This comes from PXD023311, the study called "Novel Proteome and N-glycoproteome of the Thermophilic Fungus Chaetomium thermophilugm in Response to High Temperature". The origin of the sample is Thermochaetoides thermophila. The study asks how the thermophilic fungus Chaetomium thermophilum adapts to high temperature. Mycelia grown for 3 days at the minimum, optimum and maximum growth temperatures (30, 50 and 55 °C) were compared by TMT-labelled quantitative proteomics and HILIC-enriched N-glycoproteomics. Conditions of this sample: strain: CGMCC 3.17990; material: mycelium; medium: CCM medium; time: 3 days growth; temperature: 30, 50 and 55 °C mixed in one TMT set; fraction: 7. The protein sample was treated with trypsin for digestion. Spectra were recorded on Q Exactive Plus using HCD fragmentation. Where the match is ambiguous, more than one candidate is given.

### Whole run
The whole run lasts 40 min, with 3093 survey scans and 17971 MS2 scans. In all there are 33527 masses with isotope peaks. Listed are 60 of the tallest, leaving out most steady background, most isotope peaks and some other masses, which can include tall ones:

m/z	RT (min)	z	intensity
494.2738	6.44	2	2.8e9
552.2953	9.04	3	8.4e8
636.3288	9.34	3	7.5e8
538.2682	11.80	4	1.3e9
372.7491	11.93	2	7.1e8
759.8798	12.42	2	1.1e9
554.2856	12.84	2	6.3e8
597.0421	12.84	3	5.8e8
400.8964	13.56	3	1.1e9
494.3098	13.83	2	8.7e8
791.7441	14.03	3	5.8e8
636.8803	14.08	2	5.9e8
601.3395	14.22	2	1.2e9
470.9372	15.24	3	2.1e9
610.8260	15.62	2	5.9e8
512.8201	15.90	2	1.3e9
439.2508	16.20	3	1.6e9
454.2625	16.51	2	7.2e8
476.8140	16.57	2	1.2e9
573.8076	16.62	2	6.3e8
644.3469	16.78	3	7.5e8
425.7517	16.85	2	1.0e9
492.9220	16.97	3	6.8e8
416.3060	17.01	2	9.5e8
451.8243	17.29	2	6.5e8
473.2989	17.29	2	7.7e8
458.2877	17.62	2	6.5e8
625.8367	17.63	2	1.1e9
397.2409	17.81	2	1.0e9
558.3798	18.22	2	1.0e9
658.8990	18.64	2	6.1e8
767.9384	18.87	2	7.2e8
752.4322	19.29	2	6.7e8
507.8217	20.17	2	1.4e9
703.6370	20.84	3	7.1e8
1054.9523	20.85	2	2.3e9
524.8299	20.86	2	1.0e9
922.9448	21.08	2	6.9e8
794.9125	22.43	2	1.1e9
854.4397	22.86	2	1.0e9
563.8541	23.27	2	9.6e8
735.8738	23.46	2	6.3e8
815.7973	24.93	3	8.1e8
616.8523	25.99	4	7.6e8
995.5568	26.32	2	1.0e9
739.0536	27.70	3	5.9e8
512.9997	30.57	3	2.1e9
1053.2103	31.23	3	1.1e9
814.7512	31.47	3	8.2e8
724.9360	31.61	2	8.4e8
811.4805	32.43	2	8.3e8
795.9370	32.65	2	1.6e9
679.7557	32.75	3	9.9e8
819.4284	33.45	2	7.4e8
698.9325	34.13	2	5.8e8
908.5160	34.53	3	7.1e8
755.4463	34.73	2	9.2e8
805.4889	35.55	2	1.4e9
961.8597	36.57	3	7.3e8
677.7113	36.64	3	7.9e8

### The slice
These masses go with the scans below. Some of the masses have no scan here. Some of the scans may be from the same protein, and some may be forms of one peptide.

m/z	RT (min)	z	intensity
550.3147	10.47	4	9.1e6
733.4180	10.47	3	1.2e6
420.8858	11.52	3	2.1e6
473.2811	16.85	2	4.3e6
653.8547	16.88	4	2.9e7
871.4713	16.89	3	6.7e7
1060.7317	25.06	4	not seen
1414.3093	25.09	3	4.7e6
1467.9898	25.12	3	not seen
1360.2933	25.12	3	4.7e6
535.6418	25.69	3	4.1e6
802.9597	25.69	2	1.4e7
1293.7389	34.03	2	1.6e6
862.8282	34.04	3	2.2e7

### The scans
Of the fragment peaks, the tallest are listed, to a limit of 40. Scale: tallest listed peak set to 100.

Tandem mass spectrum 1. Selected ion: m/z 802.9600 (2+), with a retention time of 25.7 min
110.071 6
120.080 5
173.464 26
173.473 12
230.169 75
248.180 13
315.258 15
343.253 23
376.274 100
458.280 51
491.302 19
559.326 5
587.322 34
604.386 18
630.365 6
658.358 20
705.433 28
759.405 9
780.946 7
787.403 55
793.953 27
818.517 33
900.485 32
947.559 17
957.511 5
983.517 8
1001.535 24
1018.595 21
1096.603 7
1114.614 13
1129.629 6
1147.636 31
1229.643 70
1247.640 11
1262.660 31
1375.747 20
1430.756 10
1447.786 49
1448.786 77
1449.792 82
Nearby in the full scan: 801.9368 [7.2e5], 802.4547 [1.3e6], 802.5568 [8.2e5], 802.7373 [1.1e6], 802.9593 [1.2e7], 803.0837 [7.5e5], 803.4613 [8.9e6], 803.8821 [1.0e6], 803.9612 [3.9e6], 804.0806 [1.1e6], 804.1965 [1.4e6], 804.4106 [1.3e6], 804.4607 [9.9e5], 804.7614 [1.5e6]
Marked peaks: 376.274 = y1; 491.302 = y2; 604.386 = y3; 705.433 = y4; 818.517 = y5; 947.559 = y6; 1018.595 = y7; 1147.636 = y8; 1262.660 = y9; 343.253 = b1; 458.280 = b2; 587.322 = b3; 658.358 = b4; 787.403 = b5; 900.485 = b6; 1001.535 = b7; 1114.614 = b8; 1229.643 = b9; 1129.629 = y8-H2O; 983.517 = b7-H2O; 1096.603 = b8-H2O; 315.258 = a1; 559.326 = a3; 630.365 = a4; 759.405 = a5; 793.953 = precursor-H2O^2; 230.169 = cleaved tag
Proposed peptide: (+229.16)-LDEAELTLDK(+229.16) (confidence 0.99)

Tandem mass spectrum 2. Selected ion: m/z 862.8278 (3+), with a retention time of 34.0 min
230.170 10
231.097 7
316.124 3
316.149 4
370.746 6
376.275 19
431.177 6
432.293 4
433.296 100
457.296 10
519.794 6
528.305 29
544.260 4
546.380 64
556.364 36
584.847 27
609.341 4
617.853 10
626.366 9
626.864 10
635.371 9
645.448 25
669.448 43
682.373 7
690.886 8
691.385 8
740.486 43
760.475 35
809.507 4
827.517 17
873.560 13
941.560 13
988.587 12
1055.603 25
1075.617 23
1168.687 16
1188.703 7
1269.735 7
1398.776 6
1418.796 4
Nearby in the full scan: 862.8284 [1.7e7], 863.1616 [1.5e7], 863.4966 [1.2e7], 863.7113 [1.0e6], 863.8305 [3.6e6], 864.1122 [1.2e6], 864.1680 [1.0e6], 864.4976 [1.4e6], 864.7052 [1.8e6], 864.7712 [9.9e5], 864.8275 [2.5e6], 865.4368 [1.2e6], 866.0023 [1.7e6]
Marked peaks: 376.275 = y1; 433.296 = y2; 546.380 = y3; 645.448 = y4; 760.475 = y5; 873.560 = y6; 988.587 = y7; 1075.617 = y8; 1188.703 = y9; 1418.796 = y11; 457.296 = b2; 556.364 = b3; 669.448 = b4; 740.486 = b5; 827.517 = b6; 941.560 = b7; 1055.603 = b8; 1168.687 = b9; 1269.735 = b10; 1398.776 = b11; 809.507 = b6-H2O; 231.097 = int(TE); 316.124 = int(SNN); 316.149 = int(LSD); 431.177 = int(SDLD); 230.170 = cleaved tag
Proposed peptide: (+229.16)-NLVLASNNLTELSDLDVLGK(+229.16) (confidence 0.99)

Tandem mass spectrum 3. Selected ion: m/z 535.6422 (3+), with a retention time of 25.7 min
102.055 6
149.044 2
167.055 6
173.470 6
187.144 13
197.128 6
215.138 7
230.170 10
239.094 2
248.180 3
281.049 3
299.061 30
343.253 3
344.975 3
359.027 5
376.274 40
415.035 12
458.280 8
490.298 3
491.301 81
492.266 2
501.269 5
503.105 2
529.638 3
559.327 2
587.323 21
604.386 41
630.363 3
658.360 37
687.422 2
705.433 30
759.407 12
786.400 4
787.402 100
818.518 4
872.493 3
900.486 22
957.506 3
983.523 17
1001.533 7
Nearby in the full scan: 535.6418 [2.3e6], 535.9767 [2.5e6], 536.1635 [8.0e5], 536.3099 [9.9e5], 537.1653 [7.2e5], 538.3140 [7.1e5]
The same neutral mass as scan 1, in a different charge state and at about the same time. Recurring here: that scan's b5, b6, b7, y1, y2, y3, y4 and y5.
Marked peaks: 376.274 = y1; 491.301 = y2; 604.386 = y3; 705.433 = y4; 818.518 = y5; 343.253 = b1; 458.280 = b2; 587.323 = b3; 658.360 = b4; 787.402 = b5; 900.486 = b6; 1001.533 = b7; 687.422 = y4-H2O; 983.523 = b7-H2O; 559.327 = a3; 630.363 = a4; 759.407 = a5; 872.493 = a6; 529.638 = precursor-H2O^3; 187.144 = int(LT-CO); 197.128 = int(LT-H2O); 215.138 = int(LT); 102.055 = Imm-E; 230.170 = cleaved tag
Proposed peptide: (+229.16)-LDEAELTLDK(+229.16) (confidence 0.99)

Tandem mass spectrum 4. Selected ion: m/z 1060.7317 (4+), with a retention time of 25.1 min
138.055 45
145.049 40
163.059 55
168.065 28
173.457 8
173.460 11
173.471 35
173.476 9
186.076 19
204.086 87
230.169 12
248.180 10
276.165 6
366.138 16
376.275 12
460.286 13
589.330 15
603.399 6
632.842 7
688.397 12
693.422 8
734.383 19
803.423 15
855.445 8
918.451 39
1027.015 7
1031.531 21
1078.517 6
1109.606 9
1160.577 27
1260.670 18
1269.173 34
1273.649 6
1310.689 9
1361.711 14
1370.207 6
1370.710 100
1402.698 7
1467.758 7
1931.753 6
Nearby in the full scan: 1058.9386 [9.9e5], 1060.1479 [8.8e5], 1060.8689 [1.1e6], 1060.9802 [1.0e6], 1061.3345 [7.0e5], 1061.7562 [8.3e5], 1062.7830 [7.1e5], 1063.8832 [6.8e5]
Marked peaks: 276.165 = y2; 460.286 = y4; 589.330 = y5; 688.397 = y6; 803.423 = y7; 918.451 = y8; 1031.531 = y9; 1160.577 = y10; 1273.649 = y11; 1402.698 = y12; 693.422 = b4; 632.842 = b9^2; 138.055 = oxonium HexNAc fragment; 168.065 = oxonium HexNAc-2H2O; 186.076 = oxonium HexNAc-H2O; 204.086 = oxonium HexNAc; 366.138 = oxonium HexHexNAc; 1269.173 = Y0^2; 1370.710 = Y1^2; 230.169 = cleaved tag
Proposed peptide: (+229.16)-HQVVN(+1702.58)VTQEIEIDDVEALTR (confidence 0.90)

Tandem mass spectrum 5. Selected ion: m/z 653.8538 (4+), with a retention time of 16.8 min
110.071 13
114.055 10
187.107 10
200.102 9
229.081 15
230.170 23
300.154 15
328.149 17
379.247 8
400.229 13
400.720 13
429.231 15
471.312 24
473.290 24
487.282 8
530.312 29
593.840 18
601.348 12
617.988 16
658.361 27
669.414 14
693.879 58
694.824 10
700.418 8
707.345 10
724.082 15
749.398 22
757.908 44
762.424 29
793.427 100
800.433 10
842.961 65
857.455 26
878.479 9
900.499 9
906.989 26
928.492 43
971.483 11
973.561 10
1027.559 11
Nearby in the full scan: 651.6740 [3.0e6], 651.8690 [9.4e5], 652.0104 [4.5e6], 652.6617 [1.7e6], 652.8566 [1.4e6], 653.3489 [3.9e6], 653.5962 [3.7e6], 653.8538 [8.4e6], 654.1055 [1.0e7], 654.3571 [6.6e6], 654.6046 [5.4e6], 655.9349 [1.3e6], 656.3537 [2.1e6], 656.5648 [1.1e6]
Marked peaks: 400.229 = y3; 379.247 = y4^2; 973.561 = y6; 487.282 = y6^2; 593.840 = y8^2; 658.361 = y9^2; 693.879 = y10^2; 757.908 = y11^2; 793.427 = y12^2; 842.961 = y13^2; 878.479 = y14^2; 906.989 = y15^2; 724.082 = y16^3; 762.424 = y17^3; 114.055 = b1; 229.081 = b2; 328.149 = b3; 800.433 = b5; 400.720 = b5^2; 857.455 = b6; 429.231 = b6^2; 928.492 = b7; 1027.559 = b8; 749.398 = y11-NH3^2; 300.154 = a3; 900.499 = a7; 187.107 = int(VS); 200.102 = int(AQ); 473.290 = int(DK(+229.16)); 530.312 = int(DK(+229.16)G); 601.348 = int(DK(+229.16)GA); 230.170 = cleaved tag
Proposed peptide: (+42.01)-ADVDK(+229.16)GAVAQAENVSEK(+229.16)PQR (confidence 0.99)

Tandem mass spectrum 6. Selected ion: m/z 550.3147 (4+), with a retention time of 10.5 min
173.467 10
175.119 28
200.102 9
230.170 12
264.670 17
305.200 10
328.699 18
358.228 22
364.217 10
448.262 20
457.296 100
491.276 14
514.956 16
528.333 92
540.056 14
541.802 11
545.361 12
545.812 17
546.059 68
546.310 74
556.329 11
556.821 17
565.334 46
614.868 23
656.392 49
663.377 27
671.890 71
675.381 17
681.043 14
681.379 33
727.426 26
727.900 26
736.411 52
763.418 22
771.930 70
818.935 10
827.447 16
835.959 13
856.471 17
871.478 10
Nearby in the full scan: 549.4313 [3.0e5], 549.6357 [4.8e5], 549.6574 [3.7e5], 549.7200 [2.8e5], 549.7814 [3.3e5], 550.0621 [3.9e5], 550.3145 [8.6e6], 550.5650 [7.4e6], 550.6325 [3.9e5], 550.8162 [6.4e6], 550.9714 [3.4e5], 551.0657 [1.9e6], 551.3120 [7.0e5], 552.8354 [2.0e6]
Marked peaks: 175.119 = y1; 556.329 = y4; 305.200 = y5^3; 565.334 = y7^2; 614.868 = y8^2; 671.890 = y9^2; 448.262 = y9^3; 736.411 = y10^2; 491.276 = y10^3; 771.930 = y11^2; 514.956 = y11^3; 835.959 = y12^2; 871.478 = y13^2; 358.228 = b2; 457.296 = b3; 528.333 = b4; 656.392 = b5; 727.426 = b6; 856.471 = b7; 675.381 = b15^3; 556.821 = y7-NH3^2; 663.377 = y9-NH3^2; 727.900 = y10-NH3^2; 763.418 = y11-NH3^2; 827.447 = y12-NH3^2; 545.812 = precursor-H2O^4; 546.059 = precursor-NH3^4; 200.102 = int(AQ); 230.170 = cleaved tag; 546.310 = precursor-NH3^4+i
Proposed peptide: (+229.16)-GAVAQAENVSEK(+229.16)PQRR (confidence 0.99)

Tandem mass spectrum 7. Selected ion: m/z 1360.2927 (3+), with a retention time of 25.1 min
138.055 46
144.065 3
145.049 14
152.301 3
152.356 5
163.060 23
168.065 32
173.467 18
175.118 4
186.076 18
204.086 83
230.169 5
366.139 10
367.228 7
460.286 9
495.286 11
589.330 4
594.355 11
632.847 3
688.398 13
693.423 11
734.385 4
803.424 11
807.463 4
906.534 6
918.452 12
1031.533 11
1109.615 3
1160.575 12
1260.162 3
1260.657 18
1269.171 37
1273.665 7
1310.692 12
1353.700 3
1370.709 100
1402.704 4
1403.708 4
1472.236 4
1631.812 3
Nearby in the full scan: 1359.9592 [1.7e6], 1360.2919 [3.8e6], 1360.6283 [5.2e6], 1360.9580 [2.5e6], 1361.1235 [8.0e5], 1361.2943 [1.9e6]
Marked peaks: 175.118 = y1; 460.286 = y4; 589.330 = y5; 688.398 = y6; 803.424 = y7; 918.452 = y8; 1031.533 = y9; 1160.575 = y10; 1273.665 = y11; 1402.704 = y12; 1631.812 = y14; 367.228 = b1; 495.286 = b2; 594.355 = b3; 693.423 = b4; 807.463 = b5; 906.534 = b6; 632.847 = b9^2; 138.055 = oxonium HexNAc fragment; 144.065 = oxonium HexNAc fragment; 168.065 = oxonium HexNAc-2H2O; 186.076 = oxonium HexNAc-H2O; 204.086 = oxonium HexNAc; 366.139 = oxonium HexHexNAc; 1269.171 = Y0^2; 1370.709 = Y1^2; 230.169 = cleaved tag; 1403.708 = y12+i
Proposed peptide: (+229.16)-HQVVN(+1540.53)VTQEIEIDDVEALTR picked at isotope +1 (confidence 0.90)

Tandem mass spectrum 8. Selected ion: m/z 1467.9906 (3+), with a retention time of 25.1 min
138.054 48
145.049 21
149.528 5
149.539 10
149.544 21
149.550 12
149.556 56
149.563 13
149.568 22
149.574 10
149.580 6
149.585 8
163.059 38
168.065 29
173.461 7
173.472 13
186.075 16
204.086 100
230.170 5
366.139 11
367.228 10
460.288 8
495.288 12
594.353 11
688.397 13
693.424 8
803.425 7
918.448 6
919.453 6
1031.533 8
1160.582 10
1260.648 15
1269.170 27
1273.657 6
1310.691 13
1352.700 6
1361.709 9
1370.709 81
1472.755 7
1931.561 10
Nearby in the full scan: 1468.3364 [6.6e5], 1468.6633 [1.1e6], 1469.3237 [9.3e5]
Marked peaks: 460.288 = y4; 688.397 = y6; 803.425 = y7; 918.448 = y8; 1031.533 = y9; 1160.582 = y10; 1273.657 = y11; 367.228 = b1; 495.288 = b2; 594.353 = b3; 693.424 = b4; 138.054 = oxonium HexNAc fragment; 168.065 = oxonium HexNAc-2H2O; 186.075 = oxonium HexNAc-H2O; 204.086 = oxonium HexNAc; 366.139 = oxonium HexHexNAc; 1269.170 = Y0^2; 1370.709 = Y1^2; 230.170 = cleaved tag; 919.453 = y8+i
Proposed peptide: (+229.16)-HQVVN(+1864.63)VTQEIEIDDVEALTR (confidence 0.90)

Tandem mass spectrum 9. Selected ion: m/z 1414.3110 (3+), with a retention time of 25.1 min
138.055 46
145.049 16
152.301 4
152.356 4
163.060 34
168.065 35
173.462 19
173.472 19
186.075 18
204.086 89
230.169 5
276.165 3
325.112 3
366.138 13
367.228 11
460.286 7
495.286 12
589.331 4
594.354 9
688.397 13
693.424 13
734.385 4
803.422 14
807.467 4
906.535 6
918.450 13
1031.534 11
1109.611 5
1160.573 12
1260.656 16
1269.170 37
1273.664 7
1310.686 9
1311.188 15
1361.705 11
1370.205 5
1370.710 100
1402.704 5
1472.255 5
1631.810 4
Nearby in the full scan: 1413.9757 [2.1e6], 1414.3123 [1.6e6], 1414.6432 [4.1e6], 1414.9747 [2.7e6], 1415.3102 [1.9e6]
Marked peaks: 276.165 = y2; 460.286 = y4; 589.331 = y5; 688.397 = y6; 803.422 = y7; 918.450 = y8; 1031.534 = y9; 1160.573 = y10; 1273.664 = y11; 1402.704 = y12; 1631.810 = y14; 367.228 = b1; 495.286 = b2; 594.354 = b3; 693.424 = b4; 807.467 = b5; 906.535 = b6; 138.055 = oxonium HexNAc fragment; 168.065 = oxonium HexNAc-2H2O; 186.075 = oxonium HexNAc-H2O; 204.086 = oxonium HexNAc; 366.138 = oxonium HexHexNAc; 1269.170 = Y0^2; 1370.710 = Y1^2; 1472.255 = Y2^2; 230.169 = cleaved tag
Proposed peptide: (+229.16)-HQVVN(+1702.58)VTQEIEIDDVEALTR picked at isotope +1 (confidence 0.90)

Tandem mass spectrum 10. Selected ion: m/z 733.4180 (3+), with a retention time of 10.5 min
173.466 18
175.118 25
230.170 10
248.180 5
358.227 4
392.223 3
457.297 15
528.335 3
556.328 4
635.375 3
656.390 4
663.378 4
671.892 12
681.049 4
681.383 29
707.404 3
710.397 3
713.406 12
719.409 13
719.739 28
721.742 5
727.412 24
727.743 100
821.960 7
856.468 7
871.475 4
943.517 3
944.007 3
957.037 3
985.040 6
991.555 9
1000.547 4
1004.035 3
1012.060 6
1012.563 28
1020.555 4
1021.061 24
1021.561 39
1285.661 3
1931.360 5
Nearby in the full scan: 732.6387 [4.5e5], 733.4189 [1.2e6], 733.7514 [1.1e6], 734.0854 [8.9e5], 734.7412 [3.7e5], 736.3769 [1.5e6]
Same neutral mass as scan 6, in a different charge state and at about the same time. The peaks in common include that scan's b3, b4, b5, b7, y1, y4, y9^2 and y13^2.
Marked peaks: 175.118 = y1; 556.328 = y4; 671.892 = y9^2; 871.475 = y13^2; 358.227 = b2; 457.297 = b3; 528.335 = b4; 656.390 = b5; 856.468 = b7; 1285.661 = b11; 821.960 = b12^2; 1012.563 = b15^2; 663.378 = y9-NH3^2; 710.397 = b6-NH3; 727.412 = precursor-H2O^3; 727.743 = precursor-NH3^3; 230.170 = cleaved tag
Proposed peptide: (+229.16)-GAVAQAENVSEK(+229.16)PQRR (confidence 0.99)

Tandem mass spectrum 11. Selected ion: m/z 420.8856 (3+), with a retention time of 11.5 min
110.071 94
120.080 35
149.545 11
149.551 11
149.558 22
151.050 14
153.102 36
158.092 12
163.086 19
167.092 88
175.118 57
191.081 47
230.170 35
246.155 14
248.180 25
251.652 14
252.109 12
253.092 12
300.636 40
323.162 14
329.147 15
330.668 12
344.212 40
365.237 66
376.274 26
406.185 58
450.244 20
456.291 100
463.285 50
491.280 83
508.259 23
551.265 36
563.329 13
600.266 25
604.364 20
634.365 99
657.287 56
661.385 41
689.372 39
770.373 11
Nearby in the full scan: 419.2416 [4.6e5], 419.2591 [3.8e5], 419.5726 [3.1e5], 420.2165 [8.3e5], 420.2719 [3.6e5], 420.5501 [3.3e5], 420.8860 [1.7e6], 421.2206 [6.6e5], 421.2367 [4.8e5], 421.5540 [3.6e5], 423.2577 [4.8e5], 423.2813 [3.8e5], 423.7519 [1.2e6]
Marked peaks: 175.118 = y1; 246.155 = y2; 406.185 = y3; 600.266 = y4; 300.636 = y4^2; 657.287 = y5; 329.147 = y5^2; 770.373 = y6; 344.212 = b2; 491.280 = b3; 604.364 = b4; 661.385 = b5; 158.092 = y1-NH3; 463.285 = a3; 252.109 = int(GH(+57.02)); 110.071 = Imm-H; 120.080 = Imm-F; 230.170 = cleaved tag
Proposed peptide: (+229.16)-GGFLGH(+57.02)C(+57.02)AR (confidence 0.90)

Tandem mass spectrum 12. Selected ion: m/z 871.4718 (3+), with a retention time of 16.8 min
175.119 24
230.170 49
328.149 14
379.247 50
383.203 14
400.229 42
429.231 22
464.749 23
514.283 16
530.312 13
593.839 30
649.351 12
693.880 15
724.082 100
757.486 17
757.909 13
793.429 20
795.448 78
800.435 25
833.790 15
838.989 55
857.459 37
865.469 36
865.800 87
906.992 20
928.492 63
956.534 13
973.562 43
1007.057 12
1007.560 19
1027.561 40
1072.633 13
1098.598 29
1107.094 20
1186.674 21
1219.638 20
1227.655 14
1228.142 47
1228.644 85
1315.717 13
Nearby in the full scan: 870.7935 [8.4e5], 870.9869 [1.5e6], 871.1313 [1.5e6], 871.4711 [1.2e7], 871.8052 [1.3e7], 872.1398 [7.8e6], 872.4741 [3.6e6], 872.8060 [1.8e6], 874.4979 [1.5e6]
The same neutral mass as scan 5, at another charge and at about the same time. The peaks in common include that scan's y3, y4^2, y6, y8^2, y10^2, y11^2, y12^2 and y15^2.
Marked peaks: 175.119 = y1; 400.229 = y3; 757.486 = y4; 379.247 = y4^2; 973.562 = y6; 1072.633 = y7; 1186.674 = y8; 593.839 = y8^2; 1315.717 = y9; 693.880 = y10^2; 757.909 = y11^2; 793.429 = y12^2; 906.992 = y15^2; 795.448 = y18^3; 833.790 = y19^3; 328.149 = b3; 800.435 = b5; 857.459 = b6; 429.231 = b6^2; 928.492 = b7; 464.749 = b7^2; 1027.561 = b8; 514.283 = b8^2; 1098.598 = b9; 649.351 = b11^2; 1107.094 = b17^2; 1219.638 = b19^2; 383.203 = y3-NH3; 956.534 = y6-NH3; 865.469 = precursor-H2O^3; 865.800 = precursor-NH3^3; 530.312 = int(DK(+229.16)G); 230.170 = cleaved tag
Proposed peptide: (+42.01)-ADVDK(+229.16)GAVAQAENVSEK(+229.16)PQR (confidence 0.99)

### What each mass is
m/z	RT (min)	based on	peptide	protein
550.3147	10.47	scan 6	(+229.16)-GAVAQAENVSEK(+229.16)PQRR	Uncharacterized protein (G0RZP6)
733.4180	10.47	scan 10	(+229.16)-GAVAQAENVSEK(+229.16)PQRR	Uncharacterized protein (G0RZP6)
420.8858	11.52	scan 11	(+229.16)-GGFLGH(+57.02)C(+57.02)AR	Uncharacterized protein (G0RZP6)
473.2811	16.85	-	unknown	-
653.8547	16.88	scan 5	(+42.01)-ADVDK(+229.16)GAVAQAENVSEK(+229.16)PQR	Uncharacterized protein (G0RZP6)
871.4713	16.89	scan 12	(+42.01)-ADVDK(+229.16)GAVAQAENVSEK(+229.16)PQR	Uncharacterized protein (G0RZP6)
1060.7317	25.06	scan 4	(+229.16)-HQVVN(+1702.58)VTQEIEIDDVEALTR	Uncharacterized protein (G0RZP6)
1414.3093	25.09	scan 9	(+229.16)-HQVVN(+1702.58)VTQEIEIDDVEALTR picked at isotope +1	Uncharacterized protein (G0RZP6)
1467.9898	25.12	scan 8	(+229.16)-HQVVN(+1864.63)VTQEIEIDDVEALTR	Uncharacterized protein (G0RZP6)
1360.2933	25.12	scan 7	(+229.16)-HQVVN(+1540.53)VTQEIEIDDVEALTR picked at isotope +1	Uncharacterized protein (G0RZP6)
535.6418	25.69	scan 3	(+229.16)-LDEAELTLDK(+229.16)	Uncharacterized protein (G0RZP6)
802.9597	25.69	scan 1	(+229.16)-LDEAELTLDK(+229.16)	Uncharacterized protein (G0RZP6)
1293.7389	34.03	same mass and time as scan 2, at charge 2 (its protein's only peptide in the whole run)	(+229.16)-NLVLASNNLTELSDLDVLGK(+229.16)	U2 small nuclear ribonucleoprotein A' (G0S6F0) (rests on one peptide)
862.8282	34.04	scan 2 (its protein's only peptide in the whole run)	(+229.16)-NLVLASNNLTELSDLDVLGK(+229.16)	U2 small nuclear ribonucleoprotein A' (G0S6F0) (rests on one peptide)

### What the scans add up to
- Scans 1, 3, 4, 5, 6, 7, 8, 9, 10, 11 and 12: 5 peptides of Uncharacterized protein (CTHT_0003710, G0RZP6, Chaetomium thermophilum). These scans cover residues 2-31, 64-73 and 133-152 of its 344 residues.